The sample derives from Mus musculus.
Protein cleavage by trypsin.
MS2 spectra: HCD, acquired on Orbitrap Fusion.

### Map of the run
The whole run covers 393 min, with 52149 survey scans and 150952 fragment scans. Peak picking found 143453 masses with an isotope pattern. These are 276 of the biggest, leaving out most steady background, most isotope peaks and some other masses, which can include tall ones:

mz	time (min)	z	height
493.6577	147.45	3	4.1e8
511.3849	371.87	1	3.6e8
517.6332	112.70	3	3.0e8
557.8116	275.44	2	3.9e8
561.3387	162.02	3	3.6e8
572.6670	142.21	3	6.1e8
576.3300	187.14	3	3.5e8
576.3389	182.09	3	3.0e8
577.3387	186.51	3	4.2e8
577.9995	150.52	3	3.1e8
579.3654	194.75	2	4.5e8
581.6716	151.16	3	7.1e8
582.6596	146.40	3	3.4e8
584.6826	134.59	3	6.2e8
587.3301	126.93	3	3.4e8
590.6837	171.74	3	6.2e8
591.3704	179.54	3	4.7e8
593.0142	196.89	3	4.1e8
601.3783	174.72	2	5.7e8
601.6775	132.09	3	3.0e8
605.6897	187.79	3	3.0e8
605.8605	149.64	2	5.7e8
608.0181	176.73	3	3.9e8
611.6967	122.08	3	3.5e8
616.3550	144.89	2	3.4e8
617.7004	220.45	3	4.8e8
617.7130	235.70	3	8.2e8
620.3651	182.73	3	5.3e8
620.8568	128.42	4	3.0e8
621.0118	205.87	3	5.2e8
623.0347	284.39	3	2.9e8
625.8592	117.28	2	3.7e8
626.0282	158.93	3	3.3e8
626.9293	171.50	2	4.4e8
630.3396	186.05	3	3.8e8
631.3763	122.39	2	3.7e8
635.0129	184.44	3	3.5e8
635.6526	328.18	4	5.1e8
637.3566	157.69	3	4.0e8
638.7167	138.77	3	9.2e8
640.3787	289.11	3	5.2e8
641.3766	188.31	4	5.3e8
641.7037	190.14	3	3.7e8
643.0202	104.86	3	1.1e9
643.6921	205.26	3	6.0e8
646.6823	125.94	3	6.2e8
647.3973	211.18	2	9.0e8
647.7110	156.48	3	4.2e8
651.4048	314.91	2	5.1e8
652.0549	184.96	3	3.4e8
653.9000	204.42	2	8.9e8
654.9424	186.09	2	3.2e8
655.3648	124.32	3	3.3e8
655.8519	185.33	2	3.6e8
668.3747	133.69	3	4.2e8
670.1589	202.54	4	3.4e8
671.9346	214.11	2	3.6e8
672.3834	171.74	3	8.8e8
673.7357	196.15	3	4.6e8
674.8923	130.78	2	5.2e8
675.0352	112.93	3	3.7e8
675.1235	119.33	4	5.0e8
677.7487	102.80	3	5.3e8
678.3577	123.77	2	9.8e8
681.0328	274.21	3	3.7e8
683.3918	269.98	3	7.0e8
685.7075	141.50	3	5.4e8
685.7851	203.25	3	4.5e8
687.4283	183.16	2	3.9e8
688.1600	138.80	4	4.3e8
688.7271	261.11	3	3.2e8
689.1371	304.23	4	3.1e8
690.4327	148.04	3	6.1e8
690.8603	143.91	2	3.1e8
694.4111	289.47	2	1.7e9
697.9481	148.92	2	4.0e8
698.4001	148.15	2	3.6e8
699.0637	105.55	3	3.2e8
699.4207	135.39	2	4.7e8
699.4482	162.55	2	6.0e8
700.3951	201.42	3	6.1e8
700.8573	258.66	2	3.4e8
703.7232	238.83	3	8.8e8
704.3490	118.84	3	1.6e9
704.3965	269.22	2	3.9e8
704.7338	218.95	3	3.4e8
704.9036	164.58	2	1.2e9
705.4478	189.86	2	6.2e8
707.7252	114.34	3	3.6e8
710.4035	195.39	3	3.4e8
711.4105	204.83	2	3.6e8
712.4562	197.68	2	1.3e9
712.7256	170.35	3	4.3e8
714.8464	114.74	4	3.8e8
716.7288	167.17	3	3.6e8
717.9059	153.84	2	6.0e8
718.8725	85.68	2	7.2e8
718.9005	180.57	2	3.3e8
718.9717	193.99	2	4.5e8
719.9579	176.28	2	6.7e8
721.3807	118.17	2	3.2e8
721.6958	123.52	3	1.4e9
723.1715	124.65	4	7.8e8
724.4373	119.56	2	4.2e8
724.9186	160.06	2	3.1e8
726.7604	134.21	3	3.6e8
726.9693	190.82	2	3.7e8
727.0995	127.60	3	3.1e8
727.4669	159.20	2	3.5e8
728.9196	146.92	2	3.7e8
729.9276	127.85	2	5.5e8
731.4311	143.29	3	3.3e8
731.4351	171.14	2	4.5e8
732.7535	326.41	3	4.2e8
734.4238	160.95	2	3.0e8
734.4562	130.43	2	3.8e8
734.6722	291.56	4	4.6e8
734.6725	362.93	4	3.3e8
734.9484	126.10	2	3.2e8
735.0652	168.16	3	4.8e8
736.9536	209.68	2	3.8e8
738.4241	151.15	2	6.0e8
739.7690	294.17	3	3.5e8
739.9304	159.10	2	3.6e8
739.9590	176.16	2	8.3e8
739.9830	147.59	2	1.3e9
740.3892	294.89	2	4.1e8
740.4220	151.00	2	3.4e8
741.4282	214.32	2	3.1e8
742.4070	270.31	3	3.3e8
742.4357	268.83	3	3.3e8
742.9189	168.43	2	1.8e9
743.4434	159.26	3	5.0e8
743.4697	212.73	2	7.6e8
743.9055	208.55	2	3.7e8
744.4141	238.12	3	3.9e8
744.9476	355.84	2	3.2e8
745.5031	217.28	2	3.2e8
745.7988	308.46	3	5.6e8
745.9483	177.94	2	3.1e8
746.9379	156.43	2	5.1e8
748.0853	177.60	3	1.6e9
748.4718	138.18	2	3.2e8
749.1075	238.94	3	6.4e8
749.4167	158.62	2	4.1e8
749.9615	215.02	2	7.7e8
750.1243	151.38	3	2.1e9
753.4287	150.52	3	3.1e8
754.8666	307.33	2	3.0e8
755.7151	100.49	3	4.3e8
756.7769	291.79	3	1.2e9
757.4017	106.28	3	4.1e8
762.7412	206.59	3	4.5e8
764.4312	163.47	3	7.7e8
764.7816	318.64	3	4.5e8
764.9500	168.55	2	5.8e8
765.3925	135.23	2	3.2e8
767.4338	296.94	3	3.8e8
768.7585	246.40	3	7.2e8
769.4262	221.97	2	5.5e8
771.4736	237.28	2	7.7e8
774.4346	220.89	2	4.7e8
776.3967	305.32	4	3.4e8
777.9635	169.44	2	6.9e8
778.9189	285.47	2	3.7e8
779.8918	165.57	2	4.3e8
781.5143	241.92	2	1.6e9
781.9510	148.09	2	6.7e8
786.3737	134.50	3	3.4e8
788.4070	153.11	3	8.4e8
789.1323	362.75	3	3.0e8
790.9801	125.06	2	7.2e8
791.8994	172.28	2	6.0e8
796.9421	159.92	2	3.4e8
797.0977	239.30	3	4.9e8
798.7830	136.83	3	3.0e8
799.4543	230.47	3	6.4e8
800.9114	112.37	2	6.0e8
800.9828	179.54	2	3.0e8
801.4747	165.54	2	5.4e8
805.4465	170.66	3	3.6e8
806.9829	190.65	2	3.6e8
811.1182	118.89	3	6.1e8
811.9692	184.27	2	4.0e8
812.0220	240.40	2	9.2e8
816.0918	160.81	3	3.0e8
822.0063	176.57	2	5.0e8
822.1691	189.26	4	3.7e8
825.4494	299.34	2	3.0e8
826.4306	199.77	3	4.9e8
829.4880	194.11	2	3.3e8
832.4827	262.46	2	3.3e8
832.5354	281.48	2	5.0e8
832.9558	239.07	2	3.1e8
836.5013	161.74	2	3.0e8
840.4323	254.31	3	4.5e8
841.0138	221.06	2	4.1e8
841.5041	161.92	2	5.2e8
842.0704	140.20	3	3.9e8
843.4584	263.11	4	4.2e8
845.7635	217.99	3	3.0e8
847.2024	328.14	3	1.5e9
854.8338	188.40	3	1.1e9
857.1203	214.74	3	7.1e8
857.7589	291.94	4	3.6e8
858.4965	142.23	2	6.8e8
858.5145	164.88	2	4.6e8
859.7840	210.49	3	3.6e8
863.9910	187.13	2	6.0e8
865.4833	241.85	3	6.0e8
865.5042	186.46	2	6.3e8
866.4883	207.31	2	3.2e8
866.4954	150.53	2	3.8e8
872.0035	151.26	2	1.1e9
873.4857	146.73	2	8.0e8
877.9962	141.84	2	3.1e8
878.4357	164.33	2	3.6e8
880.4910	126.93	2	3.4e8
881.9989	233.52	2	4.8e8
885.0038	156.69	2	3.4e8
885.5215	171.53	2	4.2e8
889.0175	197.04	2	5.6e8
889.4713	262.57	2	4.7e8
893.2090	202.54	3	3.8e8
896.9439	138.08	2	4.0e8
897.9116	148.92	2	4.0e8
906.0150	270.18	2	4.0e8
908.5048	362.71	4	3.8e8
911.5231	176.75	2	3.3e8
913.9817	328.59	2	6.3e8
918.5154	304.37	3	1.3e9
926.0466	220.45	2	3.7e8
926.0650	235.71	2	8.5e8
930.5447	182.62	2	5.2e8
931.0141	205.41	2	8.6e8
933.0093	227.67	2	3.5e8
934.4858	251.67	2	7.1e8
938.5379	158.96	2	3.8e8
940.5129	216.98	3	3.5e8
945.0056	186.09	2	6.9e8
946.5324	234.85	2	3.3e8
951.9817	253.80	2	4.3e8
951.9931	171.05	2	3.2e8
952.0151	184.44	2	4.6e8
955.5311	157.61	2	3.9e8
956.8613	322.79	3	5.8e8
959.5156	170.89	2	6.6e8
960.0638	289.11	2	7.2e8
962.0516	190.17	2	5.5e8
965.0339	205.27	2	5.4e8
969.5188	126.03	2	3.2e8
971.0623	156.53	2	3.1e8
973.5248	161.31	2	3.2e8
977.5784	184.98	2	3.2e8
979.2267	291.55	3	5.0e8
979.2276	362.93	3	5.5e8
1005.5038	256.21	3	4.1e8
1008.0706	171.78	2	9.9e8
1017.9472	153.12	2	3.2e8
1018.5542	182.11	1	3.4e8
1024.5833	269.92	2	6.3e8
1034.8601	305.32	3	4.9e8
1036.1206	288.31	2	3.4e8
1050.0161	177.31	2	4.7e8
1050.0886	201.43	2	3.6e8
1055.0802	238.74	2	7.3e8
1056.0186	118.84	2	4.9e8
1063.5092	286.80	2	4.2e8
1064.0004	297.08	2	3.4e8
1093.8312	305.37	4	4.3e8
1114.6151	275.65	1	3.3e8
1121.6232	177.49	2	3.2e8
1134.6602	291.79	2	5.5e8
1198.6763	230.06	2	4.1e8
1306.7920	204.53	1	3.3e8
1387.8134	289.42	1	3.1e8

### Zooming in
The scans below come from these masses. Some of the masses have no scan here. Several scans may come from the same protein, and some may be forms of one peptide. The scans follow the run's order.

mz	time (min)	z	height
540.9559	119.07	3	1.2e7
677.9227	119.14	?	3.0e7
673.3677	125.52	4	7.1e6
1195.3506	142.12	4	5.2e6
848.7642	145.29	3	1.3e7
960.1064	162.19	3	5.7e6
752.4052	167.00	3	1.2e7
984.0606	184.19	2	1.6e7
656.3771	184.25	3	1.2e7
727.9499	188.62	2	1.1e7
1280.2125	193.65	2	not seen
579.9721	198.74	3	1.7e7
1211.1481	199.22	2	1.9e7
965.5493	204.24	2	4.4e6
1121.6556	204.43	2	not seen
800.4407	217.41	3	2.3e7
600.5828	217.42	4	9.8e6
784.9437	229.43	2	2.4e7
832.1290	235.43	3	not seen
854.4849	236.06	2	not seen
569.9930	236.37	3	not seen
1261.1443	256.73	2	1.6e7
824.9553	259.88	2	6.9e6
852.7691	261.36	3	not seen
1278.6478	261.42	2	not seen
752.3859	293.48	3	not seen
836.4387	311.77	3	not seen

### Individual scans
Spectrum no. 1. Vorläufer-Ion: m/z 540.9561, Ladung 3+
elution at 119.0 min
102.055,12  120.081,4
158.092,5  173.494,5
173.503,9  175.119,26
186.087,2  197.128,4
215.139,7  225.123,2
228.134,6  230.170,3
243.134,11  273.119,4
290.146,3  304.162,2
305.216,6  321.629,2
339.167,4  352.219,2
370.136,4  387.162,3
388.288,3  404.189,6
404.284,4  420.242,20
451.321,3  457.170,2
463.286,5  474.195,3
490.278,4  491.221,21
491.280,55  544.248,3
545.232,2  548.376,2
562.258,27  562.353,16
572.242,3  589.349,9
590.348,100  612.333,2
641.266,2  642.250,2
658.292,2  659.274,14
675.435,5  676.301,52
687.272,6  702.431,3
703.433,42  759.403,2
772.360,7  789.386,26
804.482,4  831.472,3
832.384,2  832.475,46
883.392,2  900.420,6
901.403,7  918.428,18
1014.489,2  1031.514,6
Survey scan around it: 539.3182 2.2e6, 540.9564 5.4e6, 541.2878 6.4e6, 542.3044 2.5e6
Explained peaks:
175.119: y1 +R
290.146: y2 +D
404.189: y3 +N
491.221: y4 +S
562.258: y5 +A
676.301: y6 +N
789.386: y7 +L
918.428: y8 +E
1031.514: y9 +L
420.242: b1 +[TMTpro]-D
491.280: b2 +A
590.348: b3 +V
703.433: b4 +L
832.475: b5 +E
158.092: y1-NH3
273.119: y2-NH3
387.162: y3-NH3
474.195: y4-NH3
544.248: y5-H2O
545.232: y5-NH3
658.292: y6-H2O
659.274: y6-NH3
772.360: y7-NH3
900.420: y8-H2O
901.403: y8-NH3
1014.489: y9-NH3
463.286: a2
562.353: a3
675.435: a4
804.482: a5
186.087: int NA
215.139: int LE-CO
225.123: int LE-H2O
228.134: int LN
243.134: int LE
102.055: Imm-E
305.216: intact tag
Proposed sequence: [TMTpro]-DAVLELNASNDR [almost certain]
From: Replication factor C subunit 2 (Rfc2, Q9WUK4)

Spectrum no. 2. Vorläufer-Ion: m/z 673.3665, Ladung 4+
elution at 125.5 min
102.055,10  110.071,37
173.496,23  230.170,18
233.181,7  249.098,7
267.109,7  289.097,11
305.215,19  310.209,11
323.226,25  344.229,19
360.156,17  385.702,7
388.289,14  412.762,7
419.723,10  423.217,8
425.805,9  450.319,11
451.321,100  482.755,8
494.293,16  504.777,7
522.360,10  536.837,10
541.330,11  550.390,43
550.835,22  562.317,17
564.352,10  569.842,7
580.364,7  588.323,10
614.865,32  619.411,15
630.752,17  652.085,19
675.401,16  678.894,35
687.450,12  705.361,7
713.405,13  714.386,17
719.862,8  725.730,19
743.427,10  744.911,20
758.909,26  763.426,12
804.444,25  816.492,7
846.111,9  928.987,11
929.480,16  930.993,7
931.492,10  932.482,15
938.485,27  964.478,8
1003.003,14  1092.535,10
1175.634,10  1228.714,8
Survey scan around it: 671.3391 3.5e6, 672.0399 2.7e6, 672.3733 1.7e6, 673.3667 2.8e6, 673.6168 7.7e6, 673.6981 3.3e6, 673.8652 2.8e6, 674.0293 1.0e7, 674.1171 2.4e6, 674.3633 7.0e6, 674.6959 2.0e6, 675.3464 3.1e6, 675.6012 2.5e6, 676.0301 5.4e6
Explained peaks:
451.321: y1 +K[TMTpro]
580.364: y2 +E
564.352: y4 2+ +K[TMTpro]D
743.427: y7 2+ +QTE
562.317: b2 +[TMTpro]-EQ
675.401: b3 +L
804.444: b4 +E
964.478: b5 +C[Carbamidomethyl]
1092.535: b6 +Q
102.055: Imm-E
305.215: intact tag
Proposed sequence: [TMTpro]-EQLEC[Carbamidomethyl]QLQTEK[TMTpro]DEK[TMTpro] [almost certain]
From: Tax1-binding protein 1 homolog (Tax1bp1, Q3UKC1)

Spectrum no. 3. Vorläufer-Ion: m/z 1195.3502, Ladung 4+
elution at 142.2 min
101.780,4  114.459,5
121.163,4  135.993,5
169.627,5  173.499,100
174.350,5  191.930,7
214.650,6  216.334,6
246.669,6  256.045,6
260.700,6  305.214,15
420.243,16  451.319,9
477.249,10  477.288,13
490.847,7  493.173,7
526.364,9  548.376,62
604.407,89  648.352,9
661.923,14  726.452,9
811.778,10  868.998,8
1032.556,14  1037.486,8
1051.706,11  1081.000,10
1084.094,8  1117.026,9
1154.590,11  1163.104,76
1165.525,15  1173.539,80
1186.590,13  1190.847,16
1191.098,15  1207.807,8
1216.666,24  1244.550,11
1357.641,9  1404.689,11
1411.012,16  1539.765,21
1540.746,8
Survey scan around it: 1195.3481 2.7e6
Explained peaks:
451.319: y1 +K[TMTpro]
548.376: y2 +P
490.847: y3 2+ +K[TMTpro]
1051.706: y4 +A
526.364: y4 2+
1207.807: y6 +GV
604.407: y6 2+
661.923: y7 2+ +N[Deamidated]
726.452: y8 2+ +E
1216.666: y18 2+
420.243: b1 +[TMTpro]-D
648.352: b3 +LD
1404.689: b9
1037.486: b15 2+
1081.000: b16 2+ +S
1173.539: b18 2+ +AN
1190.847: parent-NH3 4+
305.214: intact tag
1191.098: parent-NH3 4+ iso1
Proposed sequence: [TMTpro]-DLDENEVERPEEENASANPPSGIEEEAAEN[Deamidated]GVAK[TMTpro]PK[TMTpro] picked at isotope +1 [highly likely]
From: Pre-mRNA 3'-end-processing factor FIP1 (Fip1l1, Q9D824)

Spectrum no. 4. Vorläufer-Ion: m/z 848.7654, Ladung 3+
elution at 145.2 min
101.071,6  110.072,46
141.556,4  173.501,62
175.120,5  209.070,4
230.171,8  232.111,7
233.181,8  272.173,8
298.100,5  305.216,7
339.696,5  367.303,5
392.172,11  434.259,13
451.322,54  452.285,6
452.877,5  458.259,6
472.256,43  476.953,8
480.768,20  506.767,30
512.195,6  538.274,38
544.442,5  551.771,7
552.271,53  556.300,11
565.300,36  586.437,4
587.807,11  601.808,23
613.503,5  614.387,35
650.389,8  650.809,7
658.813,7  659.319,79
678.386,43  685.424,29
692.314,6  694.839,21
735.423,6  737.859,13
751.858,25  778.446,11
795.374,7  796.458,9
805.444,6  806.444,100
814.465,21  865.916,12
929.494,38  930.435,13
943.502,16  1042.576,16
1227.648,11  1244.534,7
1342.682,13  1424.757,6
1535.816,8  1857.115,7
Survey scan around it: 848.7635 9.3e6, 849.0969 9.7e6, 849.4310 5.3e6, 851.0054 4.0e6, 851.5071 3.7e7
Explained peaks:
451.322: y1 +K[TMTpro]
614.387: y2 +Y
685.424: y3 +A
814.465: y4 +E
929.494: y5 +D
1042.576: y6 +I
1342.682: y9 +DAN
434.259: b1 +[TMTpro]-E
565.300: b2 +M
678.386: b3 +I
806.444: b4 +Q
943.502: b5 +H
472.256: b5 2+
552.271: b6 2+ +C[Carbamidomethyl]
601.808: b7 2+ +V
659.319: b8 2+ +D
694.839: b9 2+ +A
751.858: b10 2+ +N
865.916: b12 2+ +ID
930.435: b13 2+ +E
796.458: y4-H2O
650.809: b8-NH3 2+
650.389: a3
778.446: a4
298.100: int HC[Carbamidomethyl]
512.195: int HC[Carbamidomethyl]VD
101.071: Imm-Q
110.072: Imm-H
305.216: intact tag
Proposed sequence: [TMTpro]-EMIQHC[Carbamidomethyl]VDANIDEAYK[TMTpro] [almost certain]
From: Replication factor C subunit 2 (Rfc2, Q9WUK4)

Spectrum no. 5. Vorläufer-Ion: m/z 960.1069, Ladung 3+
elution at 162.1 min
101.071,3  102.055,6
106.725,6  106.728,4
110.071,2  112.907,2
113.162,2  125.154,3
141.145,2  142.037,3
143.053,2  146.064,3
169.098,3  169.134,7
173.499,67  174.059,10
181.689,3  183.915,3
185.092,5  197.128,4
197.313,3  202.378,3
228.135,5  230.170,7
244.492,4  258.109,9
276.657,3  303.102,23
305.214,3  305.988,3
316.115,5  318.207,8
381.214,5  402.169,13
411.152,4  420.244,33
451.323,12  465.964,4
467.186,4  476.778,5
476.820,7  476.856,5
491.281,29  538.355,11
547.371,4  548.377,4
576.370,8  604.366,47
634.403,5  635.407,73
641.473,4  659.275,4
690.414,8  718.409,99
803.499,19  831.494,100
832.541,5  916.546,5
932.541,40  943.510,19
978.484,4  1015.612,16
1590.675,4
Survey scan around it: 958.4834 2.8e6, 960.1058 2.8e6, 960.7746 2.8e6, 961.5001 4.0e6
Explained peaks:
451.323: y1 +K[TMTpro]
538.355: y2 +S
635.407: y3 +P
318.207: y3 2+
1015.612: y7
174.059: b1 +[Acetyl]-M
303.102: b2 +E
402.169: b3 +V
659.275: b5 +QE
146.064: a1
381.214: int PSPV
101.071: Imm-Q
102.055: Imm-E
305.214: intact tag
Proposed sequence: [Acetyl]-MEVQESGC[Carbamidomethyl]DPSESGAQEPSPVPSK[TMTpro] [highly likely]
From: Replication factor C subunit 2 (Rfc2, Q9WUK4)

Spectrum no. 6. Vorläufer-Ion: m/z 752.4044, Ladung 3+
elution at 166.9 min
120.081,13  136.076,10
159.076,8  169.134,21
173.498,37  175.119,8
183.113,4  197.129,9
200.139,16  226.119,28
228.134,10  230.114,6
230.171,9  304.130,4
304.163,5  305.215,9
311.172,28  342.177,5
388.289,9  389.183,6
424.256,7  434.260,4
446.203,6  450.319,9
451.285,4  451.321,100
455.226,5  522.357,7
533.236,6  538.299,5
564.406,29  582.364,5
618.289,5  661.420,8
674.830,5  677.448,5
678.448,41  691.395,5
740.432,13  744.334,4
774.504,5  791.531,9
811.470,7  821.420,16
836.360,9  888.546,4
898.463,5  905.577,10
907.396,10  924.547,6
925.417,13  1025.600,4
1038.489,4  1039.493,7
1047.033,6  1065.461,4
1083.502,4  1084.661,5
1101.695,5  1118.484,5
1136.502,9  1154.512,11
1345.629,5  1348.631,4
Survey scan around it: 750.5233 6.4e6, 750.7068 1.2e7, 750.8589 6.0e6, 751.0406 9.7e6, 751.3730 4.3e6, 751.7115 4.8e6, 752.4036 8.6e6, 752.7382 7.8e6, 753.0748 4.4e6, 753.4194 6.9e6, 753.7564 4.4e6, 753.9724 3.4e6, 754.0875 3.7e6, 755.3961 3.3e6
Explained peaks:
451.321: y1 +K[TMTpro]
564.406: y2 +I
678.448: y3 +N
791.531: y4 +L
905.577: y5 +N
1101.695: y7 +PV
159.076: b2 +TG
230.114: b3 +A
455.226: b5 +PQ
618.289: b6 +Y
1154.512: b12
661.420: y3-NH3
774.504: y4-NH3
888.546: y5-NH3
1084.661: y7-NH3
744.334: b8-H2O
907.396: b9-H2O
1065.461: b11-H2O
1136.502: b12-H2O
169.134: int PV-CO
197.129: int PV
200.139: int NL-CO
226.119: int PQ
228.134: int NL
311.172: int PVN
342.177: int NLN
389.183: int PQY
424.256: int PVNL
446.203: int PQYG
533.236: int PQYGS
538.299: int PVNLN
136.076: Imm-Y
305.215: intact tag
Proposed sequence: TGAPQYGSYGTAPVNLNIK[TMTpro] [almost certain]
From: Pre-mRNA 3'-end-processing factor FIP1 (Fip1l1, Q9D824)

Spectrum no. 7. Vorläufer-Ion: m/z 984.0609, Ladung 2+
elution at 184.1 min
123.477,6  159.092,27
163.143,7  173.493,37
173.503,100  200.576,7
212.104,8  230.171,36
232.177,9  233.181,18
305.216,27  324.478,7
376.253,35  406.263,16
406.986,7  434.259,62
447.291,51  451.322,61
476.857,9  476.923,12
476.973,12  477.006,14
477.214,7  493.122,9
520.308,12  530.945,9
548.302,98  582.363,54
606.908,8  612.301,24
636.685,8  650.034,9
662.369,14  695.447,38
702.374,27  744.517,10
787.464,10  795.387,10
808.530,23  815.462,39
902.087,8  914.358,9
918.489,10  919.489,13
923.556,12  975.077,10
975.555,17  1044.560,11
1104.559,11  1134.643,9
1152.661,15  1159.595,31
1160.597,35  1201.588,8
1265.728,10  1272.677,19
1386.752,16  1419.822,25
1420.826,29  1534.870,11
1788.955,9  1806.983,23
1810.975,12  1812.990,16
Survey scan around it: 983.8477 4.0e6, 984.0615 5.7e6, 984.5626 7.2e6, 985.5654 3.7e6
Explained peaks:
451.322: y1 +K[TMTpro]
582.363: y2 +M
695.447: y3 +I
808.530: y4 +I
923.556: y5 +D
1152.661: y7 +TQ
1419.822: y10 +PGL
434.259: b1 +[TMTpro]-E
548.302: b2 +N
702.374: b4 +PG
815.462: b5 +L
1044.560: b7 +TQ
1159.595: b8 +D
1272.677: b9 +I
1134.643: y7-H2O
406.263: a1
520.308: a2
787.464: a5
975.555: parent-NH3 2+
212.104: int NP
612.301: int PGLTQD
305.216: intact tag
1160.597: b8 iso1
1420.826: y10 iso1
Proposed sequence: [TMTpro]-ENPGLTQDIIMK[TMTpro] [almost certain]
From: Programmed cell death protein 10 (Pdcd10, Q8VE70)

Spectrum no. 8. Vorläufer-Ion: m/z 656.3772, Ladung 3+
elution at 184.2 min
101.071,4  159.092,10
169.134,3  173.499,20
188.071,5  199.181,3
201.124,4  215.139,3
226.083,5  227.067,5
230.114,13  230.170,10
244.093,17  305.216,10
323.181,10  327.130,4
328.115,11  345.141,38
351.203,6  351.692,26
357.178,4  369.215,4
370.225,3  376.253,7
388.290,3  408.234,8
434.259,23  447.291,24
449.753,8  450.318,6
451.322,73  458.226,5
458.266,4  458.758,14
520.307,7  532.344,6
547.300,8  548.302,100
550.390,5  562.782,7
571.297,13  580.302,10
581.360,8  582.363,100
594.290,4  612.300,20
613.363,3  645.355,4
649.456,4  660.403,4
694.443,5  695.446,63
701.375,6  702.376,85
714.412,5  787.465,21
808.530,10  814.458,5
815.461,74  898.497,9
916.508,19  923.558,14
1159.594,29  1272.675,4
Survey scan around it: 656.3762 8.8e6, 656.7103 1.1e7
The same neutral mass as scan 7, at another charge and at about the same time. Shared peaks include that scan's b5, b8, b9, y1, y2, y3, y4 and y5.
Explained peaks:
451.322: y1 +K[TMTpro]
582.363: y2 +M
695.446: y3 +I
808.530: y4 +I
923.558: y5 +D
434.259: b1 +[TMTpro]-E
548.302: b2 +N
645.355: b3 +P
702.376: b4 +G
815.461: b5 +L
916.508: b6 +T
1159.594: b8 +QD
1272.675: b9 +I
898.497: b6-H2O
520.307: a2
787.465: a5
215.139: int LT
230.114: int TQ
244.093: int QD
327.130: int TQD-H2O
345.141: int TQD
357.178: int QDI
369.215: int PGLT
458.226: int LTQD
612.300: int PGLTQD
101.071: Imm-Q
305.216: intact tag
Proposed sequence: [TMTpro]-ENPGLTQDIIMK[TMTpro] [almost certain]
From: Programmed cell death protein 10 (Pdcd10, Q8VE70)

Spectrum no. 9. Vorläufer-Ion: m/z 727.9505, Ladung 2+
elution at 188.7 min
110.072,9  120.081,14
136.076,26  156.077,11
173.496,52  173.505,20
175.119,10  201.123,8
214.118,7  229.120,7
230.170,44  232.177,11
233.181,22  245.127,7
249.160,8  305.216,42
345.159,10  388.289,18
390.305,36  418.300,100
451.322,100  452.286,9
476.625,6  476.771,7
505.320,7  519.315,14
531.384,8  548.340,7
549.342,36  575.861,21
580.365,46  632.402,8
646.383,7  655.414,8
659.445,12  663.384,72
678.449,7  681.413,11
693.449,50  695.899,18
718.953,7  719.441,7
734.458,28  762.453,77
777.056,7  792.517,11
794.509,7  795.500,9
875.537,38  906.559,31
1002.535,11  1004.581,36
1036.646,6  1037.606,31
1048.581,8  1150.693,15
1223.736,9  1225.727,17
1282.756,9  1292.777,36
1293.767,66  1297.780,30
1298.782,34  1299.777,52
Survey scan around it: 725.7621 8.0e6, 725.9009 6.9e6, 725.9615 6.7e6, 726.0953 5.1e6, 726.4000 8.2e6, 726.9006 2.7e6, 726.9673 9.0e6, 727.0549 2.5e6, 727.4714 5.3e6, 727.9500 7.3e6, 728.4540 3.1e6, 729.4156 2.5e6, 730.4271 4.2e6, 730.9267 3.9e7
Explained peaks:
451.322: y1 +K[TMTpro]
580.365: y2 +E
693.449: y3 +I
792.517: y4 +V
906.559: y5 +N
1037.606: y6 +M
418.300: b1 +[TMTpro]-L
549.342: b2 +M
663.384: b3 +N
762.453: b4 +V
875.537: b5 +I
1004.581: b6 +E
390.305: a1
734.458: a4
718.953: parent-H2O 2+
719.441: parent-NH3 2+
214.118: int NV
345.159: int MNV
305.216: intact tag
Proposed sequence: [TMTpro]-LMNVIEK[TMTpro] [almost certain]
From: Replication factor C subunit 2 (Rfc2, Q9WUK4)

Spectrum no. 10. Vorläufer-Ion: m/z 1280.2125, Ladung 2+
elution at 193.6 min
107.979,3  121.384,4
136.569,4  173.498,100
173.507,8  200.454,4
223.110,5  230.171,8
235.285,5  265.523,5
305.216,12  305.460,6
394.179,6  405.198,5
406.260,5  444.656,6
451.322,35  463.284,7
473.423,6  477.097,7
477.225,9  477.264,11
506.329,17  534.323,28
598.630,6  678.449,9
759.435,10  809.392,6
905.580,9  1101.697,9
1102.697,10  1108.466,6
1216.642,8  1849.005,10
Against scan 6, the neutral mass is about 304.22 Da heavier. Recurring here: that scan's y1, y3, y5 and y7. Moved by the same mass: scan 6's b2 to 463.284, b3 to 534.323, b5 to 759.435.
Explained peaks:
451.322: y1 +K[TMTpro]
678.449: y3 +NI
905.580: y5 +NL
1101.697: y7 +PV
406.260: b1 +[TMTpro]-T
463.284: b2 +G
534.323: b3 +A
759.435: b5 +PQ
506.329: a3
305.216: intact tag
1102.697: y7 iso1
Proposed sequence: [TMTpro]-TGAPQYGSYGTAPVNLNIK[TMTpro] [highly likely]
From: Pre-mRNA 3'-end-processing factor FIP1 (Fip1l1, Q9D824)

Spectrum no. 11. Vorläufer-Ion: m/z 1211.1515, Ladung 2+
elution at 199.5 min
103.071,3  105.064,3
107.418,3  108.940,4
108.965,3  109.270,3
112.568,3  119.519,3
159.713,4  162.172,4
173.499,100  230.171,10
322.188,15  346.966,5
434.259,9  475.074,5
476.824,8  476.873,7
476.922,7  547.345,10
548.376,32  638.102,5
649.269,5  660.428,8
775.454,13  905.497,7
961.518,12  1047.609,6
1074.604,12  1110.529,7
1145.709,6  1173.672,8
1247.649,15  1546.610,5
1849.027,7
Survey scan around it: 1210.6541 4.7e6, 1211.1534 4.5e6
Explained peaks:
548.376: y2 +PK[TMTpro]
1247.649: y9
434.259: b1 +[TMTpro]-E
547.345: b2 +L
660.428: b3 +I
775.454: b4 +D
961.518: b6 +EG
1074.604: b7 +I
1173.672: b8 +V
Proposed sequence: [TMTpro]-ELIDEGIVPEEGGTEPK[TMTpro] picked at isotope +1 [almost certain]
From: Zinc finger C3HC-type protein 1 (Zc3hc1, Q80YV2)

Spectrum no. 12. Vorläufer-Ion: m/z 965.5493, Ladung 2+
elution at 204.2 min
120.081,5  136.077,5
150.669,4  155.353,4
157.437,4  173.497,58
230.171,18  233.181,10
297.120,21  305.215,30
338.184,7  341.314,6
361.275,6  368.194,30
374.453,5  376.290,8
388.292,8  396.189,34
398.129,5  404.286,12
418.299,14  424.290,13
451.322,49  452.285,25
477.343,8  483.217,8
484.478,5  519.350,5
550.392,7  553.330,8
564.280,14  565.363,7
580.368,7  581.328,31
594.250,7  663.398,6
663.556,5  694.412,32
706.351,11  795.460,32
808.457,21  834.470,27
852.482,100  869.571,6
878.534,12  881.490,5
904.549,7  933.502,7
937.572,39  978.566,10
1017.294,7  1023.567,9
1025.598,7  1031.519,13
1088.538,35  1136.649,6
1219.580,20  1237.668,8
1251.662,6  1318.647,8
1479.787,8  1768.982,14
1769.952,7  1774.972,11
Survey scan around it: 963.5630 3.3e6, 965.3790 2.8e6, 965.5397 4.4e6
Explained peaks:
451.322: y1 +K[TMTpro]
580.368: y2 +E
881.490: y5 +AET
1023.567: y7 +AA
452.285: b1 +[TMTpro]-F
565.363: b2 +L
694.412: b3 +E
808.457: b4 +N
978.566: b6 +VA
1479.787: b11
663.398: y3-H2O
424.290: a1
120.081: Imm-F
305.215: intact tag
Proposed sequence: [TMTpro]-FLENVAAAETEK[TMTpro] [highly likely]
From: FH1/FH2 domain-containing protein 1 (Fhod1, Q6P9Q4)

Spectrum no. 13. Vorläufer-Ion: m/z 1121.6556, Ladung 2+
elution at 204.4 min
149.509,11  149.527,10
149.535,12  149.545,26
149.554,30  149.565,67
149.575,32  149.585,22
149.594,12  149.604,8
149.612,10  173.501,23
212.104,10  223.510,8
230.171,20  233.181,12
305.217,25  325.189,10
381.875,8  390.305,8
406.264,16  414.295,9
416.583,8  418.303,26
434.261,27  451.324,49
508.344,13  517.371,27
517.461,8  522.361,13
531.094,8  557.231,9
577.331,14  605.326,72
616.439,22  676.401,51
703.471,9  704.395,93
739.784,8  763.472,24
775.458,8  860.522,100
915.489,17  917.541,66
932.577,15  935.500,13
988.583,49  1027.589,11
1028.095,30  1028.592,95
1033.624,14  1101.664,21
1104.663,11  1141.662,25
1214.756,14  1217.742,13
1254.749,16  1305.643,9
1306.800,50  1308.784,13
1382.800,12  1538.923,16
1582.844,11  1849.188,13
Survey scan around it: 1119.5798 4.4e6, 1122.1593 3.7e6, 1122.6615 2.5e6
Explained peaks:
451.324: y1 +K[TMTpro]
508.344: y2 +G
763.472: y5 +PGT
860.522: y6 +P
917.541: y7 +G
988.583: y8 +A
1101.664: y9 +I
1214.756: y10 +I
1538.923: y13 +PNI
434.261: b1 +[TMTpro]-E
605.326: b3 +GN
704.395: b4 +V
915.489: b6 +PN
1141.662: b8 +II
1254.749: b9 +I
1382.800: b11 +AG
406.264: a1
577.331: a3
676.401: a4
212.104: int PN
325.189: int PNI
305.217: intact tag
Proposed sequence: [TMTpro]-EGNVPNIIIAGPPGTGK[TMTpro] [almost certain]
From: Replication factor C subunit 2 (Rfc2, Q9WUK4)

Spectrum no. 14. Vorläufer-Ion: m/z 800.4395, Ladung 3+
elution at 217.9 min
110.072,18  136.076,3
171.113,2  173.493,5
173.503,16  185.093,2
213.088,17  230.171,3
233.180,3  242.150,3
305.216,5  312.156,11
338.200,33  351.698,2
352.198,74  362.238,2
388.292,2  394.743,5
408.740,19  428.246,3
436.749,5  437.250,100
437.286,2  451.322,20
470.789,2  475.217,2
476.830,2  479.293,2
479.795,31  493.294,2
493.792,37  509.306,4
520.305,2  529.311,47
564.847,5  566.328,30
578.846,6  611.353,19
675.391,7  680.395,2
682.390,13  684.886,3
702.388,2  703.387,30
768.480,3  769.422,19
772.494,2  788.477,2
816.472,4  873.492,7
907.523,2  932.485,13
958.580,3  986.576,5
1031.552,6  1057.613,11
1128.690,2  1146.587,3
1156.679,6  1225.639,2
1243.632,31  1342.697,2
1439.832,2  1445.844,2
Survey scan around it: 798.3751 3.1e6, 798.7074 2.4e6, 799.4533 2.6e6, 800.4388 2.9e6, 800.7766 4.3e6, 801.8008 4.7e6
Explained peaks:
451.322: y1 +K[TMTpro]
611.353: y2 +C[Carbamidomethyl]
682.390: y3 +A
769.422: y4 +S
932.485: y5 +Y
1031.552: y6 +V
1146.587: y7 +D
1243.632: y8 +P
1342.697: y9 +V
362.238: b1 +[TMTpro]-G
509.306: b2 +F
566.328: b3 +G
703.387: b4 +H
352.198: b4 2+
816.472: b5 +I
408.740: b5 2+
873.492: b6 +G
437.250: b6 2+
986.576: b7 +I
493.792: b7 2+
1057.613: b8 +A
529.311: b8 2+
1156.679: b9 +V
578.846: b9 2+
684.886: b11 2+ +PD
428.246: b6-H2O 2+
520.305: b8-H2O 2+
675.391: a4
788.477: a5
958.580: a7
1128.690: a9
171.113: int IG
185.093: int PD-CO
213.088: int PD
242.150: int GIA
312.156: int VPD
475.217: int PDVY
110.072: Imm-H
136.076: Imm-Y
305.216: intact tag
Proposed sequence: [TMTpro]-GFGHIGIAVPDVYSAC[Carbamidomethyl]K[TMTpro] [almost certain]
From: Lactoylglutathione lyase (Glo1, Q9CPU0)

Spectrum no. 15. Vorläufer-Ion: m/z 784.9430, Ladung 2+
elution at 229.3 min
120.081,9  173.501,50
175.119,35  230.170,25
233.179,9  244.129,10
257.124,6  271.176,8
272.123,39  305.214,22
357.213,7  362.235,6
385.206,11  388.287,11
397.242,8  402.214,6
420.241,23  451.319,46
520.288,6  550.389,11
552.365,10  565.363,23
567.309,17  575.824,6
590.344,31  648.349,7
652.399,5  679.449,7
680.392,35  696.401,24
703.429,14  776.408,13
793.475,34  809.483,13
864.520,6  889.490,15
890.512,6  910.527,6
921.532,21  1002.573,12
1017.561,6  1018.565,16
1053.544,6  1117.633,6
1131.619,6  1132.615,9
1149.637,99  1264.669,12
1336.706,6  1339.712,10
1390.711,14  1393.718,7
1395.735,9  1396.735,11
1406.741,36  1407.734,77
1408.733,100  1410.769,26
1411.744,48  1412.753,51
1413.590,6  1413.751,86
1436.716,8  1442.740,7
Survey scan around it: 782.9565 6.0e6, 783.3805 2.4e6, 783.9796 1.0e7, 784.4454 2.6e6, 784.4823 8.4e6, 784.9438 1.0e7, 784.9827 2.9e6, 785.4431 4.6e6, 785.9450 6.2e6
Explained peaks:
175.119: y1 +R
520.288: y4 +TML
648.349: y5 +Q
776.408: y6 +Q
889.490: y7 +L
1002.573: y8 +L
1149.637: y9 +F
420.241: b1 +[TMTpro]-D
567.309: b2 +F
680.392: b3 +L
793.475: b4 +L
921.532: b5 +Q
271.176: y2-NH3
402.214: y3-NH3
652.399: a3
120.081: Imm-F
305.214: intact tag
Proposed sequence: [TMTpro]-DFLLQQTMLR [almost certain]
From: Lactoylglutathione lyase (Glo1, Q9CPU0)

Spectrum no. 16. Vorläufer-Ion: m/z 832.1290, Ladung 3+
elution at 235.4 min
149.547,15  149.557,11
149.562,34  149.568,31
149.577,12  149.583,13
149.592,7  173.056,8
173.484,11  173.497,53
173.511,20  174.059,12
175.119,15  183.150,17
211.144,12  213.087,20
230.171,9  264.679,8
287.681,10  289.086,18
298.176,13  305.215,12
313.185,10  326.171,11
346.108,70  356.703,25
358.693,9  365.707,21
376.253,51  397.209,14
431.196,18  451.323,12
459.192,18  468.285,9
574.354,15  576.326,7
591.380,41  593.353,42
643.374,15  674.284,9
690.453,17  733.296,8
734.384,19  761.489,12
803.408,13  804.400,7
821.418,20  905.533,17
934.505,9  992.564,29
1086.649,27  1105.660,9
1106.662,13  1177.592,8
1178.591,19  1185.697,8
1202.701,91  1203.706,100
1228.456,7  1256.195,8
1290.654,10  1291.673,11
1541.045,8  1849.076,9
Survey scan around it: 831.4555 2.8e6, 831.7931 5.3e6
Explained peaks:
175.119: y1 +R
593.353: y5
905.533: y8 +AQI
992.564: y9 +S
1105.660: y10 +L
1202.701: y11 +P
376.253: b1 +[TMTpro]-A
574.354: b3 +PT
734.384: b4 +C[Carbamidomethyl]
821.418: b5 +S
934.505: b6 +L
1177.592: b9 +DGA
576.326: y5-NH3
803.408: b5-H2O
298.176: int PLS
313.185: int AQI
674.284: int PTC[Carbamidomethyl]SLD
305.215: intact tag
1106.662: y10 iso1
1178.591: b9 iso1
1203.706: y11 iso1
Proposed sequence: [TMTpro]-APTC[Carbamidomethyl]SLDGALPLSAQIPALHR picked at isotope +2 [almost certain]
From: FH1/FH2 domain-containing protein 1 (Fhod1, Q6P9Q4)

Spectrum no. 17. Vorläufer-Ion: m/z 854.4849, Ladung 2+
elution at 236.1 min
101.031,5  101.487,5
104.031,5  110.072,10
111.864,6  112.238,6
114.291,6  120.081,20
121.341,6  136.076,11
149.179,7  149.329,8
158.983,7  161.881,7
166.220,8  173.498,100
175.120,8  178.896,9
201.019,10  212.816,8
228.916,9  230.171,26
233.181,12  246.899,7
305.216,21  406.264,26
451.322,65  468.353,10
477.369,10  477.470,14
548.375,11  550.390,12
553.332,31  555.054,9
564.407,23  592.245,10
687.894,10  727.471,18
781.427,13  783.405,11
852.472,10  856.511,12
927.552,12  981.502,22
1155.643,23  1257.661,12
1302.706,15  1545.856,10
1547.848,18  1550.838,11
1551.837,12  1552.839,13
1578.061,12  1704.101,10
Explained peaks:
451.322: y1 +K[TMTpro]
564.407: y2 +L
727.471: y3 +Y
856.511: y4 +E
927.552: y5 +A
1155.643: y7 +PM
1302.706: y8 +F
406.264: b1 +[TMTpro]-T
553.332: b2 +F
781.427: b4 +PM
852.472: b5 +A
981.502: b6 +E
1257.661: b8 +YL
592.245: int PMAEY
120.081: Imm-F
136.076: Imm-Y
305.216: intact tag
Proposed sequence: [TMTpro]-TFPMAEYLK[TMTpro] [almost certain]
From: Replication factor C subunit 2 (Rfc2, Q9WUK4)

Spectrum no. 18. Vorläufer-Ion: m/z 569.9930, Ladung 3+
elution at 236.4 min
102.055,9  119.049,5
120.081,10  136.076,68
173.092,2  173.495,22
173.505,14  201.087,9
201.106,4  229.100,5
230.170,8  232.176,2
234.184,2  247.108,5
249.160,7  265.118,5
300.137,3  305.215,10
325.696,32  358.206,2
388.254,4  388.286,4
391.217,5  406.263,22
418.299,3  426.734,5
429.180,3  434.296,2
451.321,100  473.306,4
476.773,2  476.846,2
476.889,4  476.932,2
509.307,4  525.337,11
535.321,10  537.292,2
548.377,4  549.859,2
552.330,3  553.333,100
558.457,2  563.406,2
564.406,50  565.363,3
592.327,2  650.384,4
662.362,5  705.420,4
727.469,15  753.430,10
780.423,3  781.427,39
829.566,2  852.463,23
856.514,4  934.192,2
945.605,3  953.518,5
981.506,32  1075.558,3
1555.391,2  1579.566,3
The same neutral mass as scan 17, in a different charge state and at about the same time. Recurring here: scan 17's b2, b4, b5, b6, y1, y2, y3 and y4.
Explained peaks:
451.321: y1 +K[TMTpro]
564.406: y2 +L
727.469: y3 +Y
856.514: y4 +E
406.263: b1 +[TMTpro]-T
553.333: b2 +F
650.384: b3 +P
781.427: b4 +M
852.463: b5 +A
981.506: b6 +E
434.296: y1-NH3
535.321: b2-H2O
525.337: a2
753.430: a4
953.518: a6
173.092: int AE-CO
201.087: int AE
201.106: int PM-CO
229.100: int PM
300.137: int PMA
429.180: int PMAE
102.055: Imm-E
120.081: Imm-F
136.076: Imm-Y
305.215: intact tag
Proposed sequence: [TMTpro]-TFPMAEYLK[TMTpro] [almost certain]
From: Replication factor C subunit 2 (Rfc2, Q9WUK4)

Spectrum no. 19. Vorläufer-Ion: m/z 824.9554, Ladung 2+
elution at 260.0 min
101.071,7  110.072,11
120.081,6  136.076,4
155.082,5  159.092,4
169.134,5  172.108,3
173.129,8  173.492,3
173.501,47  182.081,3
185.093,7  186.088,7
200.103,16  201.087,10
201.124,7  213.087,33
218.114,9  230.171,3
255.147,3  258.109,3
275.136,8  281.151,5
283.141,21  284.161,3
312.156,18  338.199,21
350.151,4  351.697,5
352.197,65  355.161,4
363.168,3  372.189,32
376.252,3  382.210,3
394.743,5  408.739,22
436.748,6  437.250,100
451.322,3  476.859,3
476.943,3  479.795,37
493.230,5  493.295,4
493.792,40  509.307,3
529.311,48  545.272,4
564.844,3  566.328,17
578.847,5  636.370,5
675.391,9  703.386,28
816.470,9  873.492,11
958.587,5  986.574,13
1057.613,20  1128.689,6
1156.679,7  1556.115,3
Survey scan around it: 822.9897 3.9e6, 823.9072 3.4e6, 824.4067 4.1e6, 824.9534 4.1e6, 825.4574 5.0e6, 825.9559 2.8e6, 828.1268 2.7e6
Compared with scan 14, this peptide measures about 750.40 Da lighter. Recurring here: scan 14's b6, b6 2+, b7, b7 2+, b8, b8 2+, b9 and b9 2+. Shifted by that mass: that scan's y5 to 182.081 (y1 here), y6 to 281.151 (y2 here), y8 to 493.230 (y4 here).
Explained peaks:
182.081: y1 +Y
281.151: y2 +V
493.230: y4 +PD
509.307: b2 +[TMTpro]-GF
566.328: b3 +G
703.386: b4 +H
816.470: b5 +I
873.492: b6 +G
437.250: b6 2+
986.574: b7 +I
493.792: b7 2+
1057.613: b8 +A
529.311: b8 2+
1156.679: b9 +V
578.847: b9 2+
675.391: a4
958.587: a7
1128.689: a9
185.093: int PD-CO
213.087: int PD
312.156: int VPD
110.072: Imm-H
120.081: Imm-F
136.076: Imm-Y
Proposed sequence: [TMTpro]-GFGHIGIAVPDVY [almost certain]
From: Lactoylglutathione lyase (Glo1, Q9CPU0)

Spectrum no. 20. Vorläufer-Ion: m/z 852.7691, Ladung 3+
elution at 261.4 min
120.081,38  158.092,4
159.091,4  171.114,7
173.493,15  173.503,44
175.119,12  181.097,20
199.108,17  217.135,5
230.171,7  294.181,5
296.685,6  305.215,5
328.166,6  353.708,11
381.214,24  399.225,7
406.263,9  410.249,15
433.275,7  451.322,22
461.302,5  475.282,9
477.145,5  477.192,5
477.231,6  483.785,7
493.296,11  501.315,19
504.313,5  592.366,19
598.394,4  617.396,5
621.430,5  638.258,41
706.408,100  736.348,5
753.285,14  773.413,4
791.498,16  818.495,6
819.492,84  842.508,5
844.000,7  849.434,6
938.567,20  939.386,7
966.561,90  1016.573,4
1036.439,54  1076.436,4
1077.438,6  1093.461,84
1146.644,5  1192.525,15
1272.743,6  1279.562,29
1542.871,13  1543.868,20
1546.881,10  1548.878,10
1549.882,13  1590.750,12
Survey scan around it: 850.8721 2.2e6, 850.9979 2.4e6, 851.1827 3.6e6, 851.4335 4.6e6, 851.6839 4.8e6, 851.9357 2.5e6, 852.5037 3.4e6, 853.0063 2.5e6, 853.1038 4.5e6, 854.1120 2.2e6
Explained peaks:
175.119: y1 +R
638.258: y5
753.285: y6 +D
939.386: y8 +SV
1036.439: y9 +P
1093.461: y10 +G
1192.525: y11 +V
1279.562: y12 +S
1590.750: y15 +PTI
406.263: b1 +[TMTpro]-T
493.296: b2 +S
592.366: b3 +V
706.408: b4 +N
819.492: b5 +L
966.561: b6 +F
158.092: y1-NH3
1076.436: y10-NH3
475.282: b2-H2O
1146.644: b8-H2O
791.498: a5
938.567: a6
171.114: int PT-CO
181.097: int PT-H2O
199.108: int PT
399.225: int PTIS
120.081: Imm-F
305.215: intact tag
1077.438: y10-NH3 iso1
Proposed sequence: [TMTpro]-TSVNLFPTISVGPSVDSSC[Carbamidomethyl]ER [almost certain]
From: FH1/FH2 domain-containing protein 1 (Fhod1, Q6P9Q4)

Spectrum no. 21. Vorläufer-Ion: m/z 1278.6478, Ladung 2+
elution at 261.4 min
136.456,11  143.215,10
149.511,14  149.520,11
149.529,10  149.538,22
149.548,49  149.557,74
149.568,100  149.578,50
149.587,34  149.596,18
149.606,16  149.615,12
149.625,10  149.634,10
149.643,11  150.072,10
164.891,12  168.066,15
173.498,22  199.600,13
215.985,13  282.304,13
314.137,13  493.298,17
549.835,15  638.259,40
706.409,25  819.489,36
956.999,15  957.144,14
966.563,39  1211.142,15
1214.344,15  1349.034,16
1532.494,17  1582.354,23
The same neutral mass as scan 20, in a different charge state and at about the same time. Recurring here: scan 20's b2, b4, b5, b6 and y5.
Explained peaks:
638.259: y5
493.298: b2 +[TMTpro]-TS
706.409: b4 +VN
819.489: b5 +L
966.563: b6 +F
Proposed sequence: [TMTpro]-TSVNLFPTISVGPSVDSSC[Carbamidomethyl]ER [highly likely]
From: FH1/FH2 domain-containing protein 1 (Fhod1, Q6P9Q4)

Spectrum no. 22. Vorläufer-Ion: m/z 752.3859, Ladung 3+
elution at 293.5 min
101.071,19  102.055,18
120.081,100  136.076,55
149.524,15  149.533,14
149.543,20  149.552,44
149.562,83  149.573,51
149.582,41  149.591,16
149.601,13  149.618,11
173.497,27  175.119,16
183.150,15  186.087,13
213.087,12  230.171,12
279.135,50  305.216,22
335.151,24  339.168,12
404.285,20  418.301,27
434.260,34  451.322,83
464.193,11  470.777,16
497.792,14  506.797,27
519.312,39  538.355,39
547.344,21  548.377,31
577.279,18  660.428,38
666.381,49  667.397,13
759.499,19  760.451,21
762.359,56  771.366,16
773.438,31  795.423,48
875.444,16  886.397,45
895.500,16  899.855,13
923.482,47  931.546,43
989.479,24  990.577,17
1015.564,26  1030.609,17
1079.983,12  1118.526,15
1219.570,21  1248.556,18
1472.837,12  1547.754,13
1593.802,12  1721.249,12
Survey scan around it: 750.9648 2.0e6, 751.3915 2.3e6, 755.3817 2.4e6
Explained peaks:
175.119: y1 +R
335.151: y2 +C[Carbamidomethyl]
464.193: y3 +E
577.279: y4 +L
762.359: y6 +GQ
875.444: y7 +L
989.479: y8 +N
1118.526: y9 +E
1219.570: y10 +T
404.285: b1 +[TMTpro]-V
519.312: b2 +D
666.381: b3 +F
795.423: b4 +E
923.482: b5 +Q
101.071: Imm-Q
102.055: Imm-E
120.081: Imm-F
305.216: intact tag
Proposed sequence: [TMTpro]-VDFEQLTENLGQLEC[Carbamidomethyl]R [almost certain]
From: FH1/FH2 domain-containing protein 1 (Fhod1, Q6P9Q4)

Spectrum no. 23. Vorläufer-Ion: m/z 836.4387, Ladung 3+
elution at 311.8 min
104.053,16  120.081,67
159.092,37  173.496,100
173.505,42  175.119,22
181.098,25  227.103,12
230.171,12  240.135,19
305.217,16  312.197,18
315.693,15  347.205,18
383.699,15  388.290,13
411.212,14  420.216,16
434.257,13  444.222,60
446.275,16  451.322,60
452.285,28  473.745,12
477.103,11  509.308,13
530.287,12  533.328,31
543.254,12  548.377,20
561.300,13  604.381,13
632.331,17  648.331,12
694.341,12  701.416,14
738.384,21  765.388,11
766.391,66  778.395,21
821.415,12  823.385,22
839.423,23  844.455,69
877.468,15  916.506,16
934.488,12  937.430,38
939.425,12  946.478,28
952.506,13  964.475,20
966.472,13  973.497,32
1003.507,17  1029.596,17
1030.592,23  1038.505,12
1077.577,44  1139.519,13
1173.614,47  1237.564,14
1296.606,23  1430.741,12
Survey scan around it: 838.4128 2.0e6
Explained peaks:
175.119: y1 +R
347.205: y3 +TA
561.300: y5 +VD
648.331: y6 +S
844.455: y8 +PV
973.497: y9 +E
1173.614: y11 +SL
1430.741: y13 +WA
452.285: b1 +[TMTpro]-F
509.308: b2 +G
766.391: b4 +PC[Carbamidomethyl]
1077.577: b7 +PTL
444.222: y4-H2O
946.478: b6-H2O
120.081: Imm-F
159.092: Imm-W
305.217: intact tag
Proposed sequence: [TMTpro]-FGPC[Carbamidomethyl]PTLWASLEPVSVDTAR [almost certain]
From: FH1/FH2 domain-containing protein 1 (Fhod1, Q6P9Q4)

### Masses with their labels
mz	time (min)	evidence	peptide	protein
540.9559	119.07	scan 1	[TMTpro]-DAVLELNASNDR	Rfc2
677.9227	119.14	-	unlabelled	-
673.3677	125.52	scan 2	[TMTpro]-EQLEC[Carbamidomethyl]QLQTEK[TMTpro]DEK[TMTpro]	Tax1bp1
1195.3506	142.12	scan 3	[TMTpro]-DLDENEVERPEEENASANPPSGIEEEAAEN[Deamidated]GVAK[TMTpro]PK[TMTpro] picked at isotope +1	Fip1l1
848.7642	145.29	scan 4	[TMTpro]-EMIQHC[Carbamidomethyl]VDANIDEAYK[TMTpro]	Rfc2
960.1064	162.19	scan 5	[Acetyl]-MEVQESGC[Carbamidomethyl]DPSESGAQEPSPVPSK[TMTpro]	Rfc2
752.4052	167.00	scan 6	TGAPQYGSYGTAPVNLNIK[TMTpro]	Fip1l1
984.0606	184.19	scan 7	[TMTpro]-ENPGLTQDIIMK[TMTpro]	Pdcd10
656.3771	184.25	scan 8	[TMTpro]-ENPGLTQDIIMK[TMTpro]	Pdcd10
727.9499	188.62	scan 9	[TMTpro]-LMNVIEK[TMTpro]	Rfc2
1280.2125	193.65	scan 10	[TMTpro]-TGAPQYGSYGTAPVNLNIK[TMTpro]	Fip1l1
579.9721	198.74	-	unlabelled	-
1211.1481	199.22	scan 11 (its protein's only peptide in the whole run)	[TMTpro]-ELIDEGIVPEEGGTEPK[TMTpro] picked at isotope +1	Zc3hc1 (rests on one peptide)
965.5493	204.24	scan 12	[TMTpro]-FLENVAAAETEK[TMTpro]	Fhod1
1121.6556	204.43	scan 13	[TMTpro]-EGNVPNIIIAGPPGTGK[TMTpro]	Rfc2
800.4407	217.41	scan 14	[TMTpro]-GFGHIGIAVPDVYSAC[Carbamidomethyl]K[TMTpro]	Glo1
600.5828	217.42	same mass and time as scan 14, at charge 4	[TMTpro]-GFGHIGIAVPDVYSAC[Carbamidomethyl]K[TMTpro]	Glo1
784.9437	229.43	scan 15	[TMTpro]-DFLLQQTMLR	Glo1
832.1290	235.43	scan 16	[TMTpro]-APTC[Carbamidomethyl]SLDGALPLSAQIPALHR picked at isotope +2	Fhod1
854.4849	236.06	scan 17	[TMTpro]-TFPMAEYLK[TMTpro]	Rfc2
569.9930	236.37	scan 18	[TMTpro]-TFPMAEYLK[TMTpro]	Rfc2
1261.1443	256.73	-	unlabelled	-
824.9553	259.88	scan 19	[TMTpro]-GFGHIGIAVPDVY	Glo1
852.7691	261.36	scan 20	[TMTpro]-TSVNLFPTISVGPSVDSSC[Carbamidomethyl]ER	Fhod1
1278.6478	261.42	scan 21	[TMTpro]-TSVNLFPTISVGPSVDSSC[Carbamidomethyl]ER	Fhod1
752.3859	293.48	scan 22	[TMTpro]-VDFEQLTENLGQLEC[Carbamidomethyl]R	Fhod1
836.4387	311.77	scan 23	[TMTpro]-FGPC[Carbamidomethyl]PTLWASLEPVSVDTAR	Fhod1

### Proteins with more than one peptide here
- Scans 1, 4, 5, 9, 13, 17 and 18: 6 peptides of Replication factor C subunit 2 (Rfc2, Q9WUK4). These scans cover residues 1-24, 61-77, 95-106, 197-203, 260-275 and 300-308 of its 349 residues.
- Scans 3, 6 and 10: 2 peptides of Pre-mRNA 3'-end-processing factor FIP1 (Fip1l1, Q9D824). These scans cover residues 41-76 and 104-122 of its 581 residues.
- Scans 12, 16, 20, 21, 22 and 23: 5 peptides of FH1/FH2 domain-containing protein 1 (Fhod1, Q6P9Q4). These scans cover residues 40-60, 420-440, 447-458, 679-698 and 922-937 of its 1197 residues.
- Scans 14, 15 and 19: 3 peptides of Lactoylglutathione lyase (Glo1, Q9CPU0). These scans cover residues 29-38 and 124-140 of its 184 residues.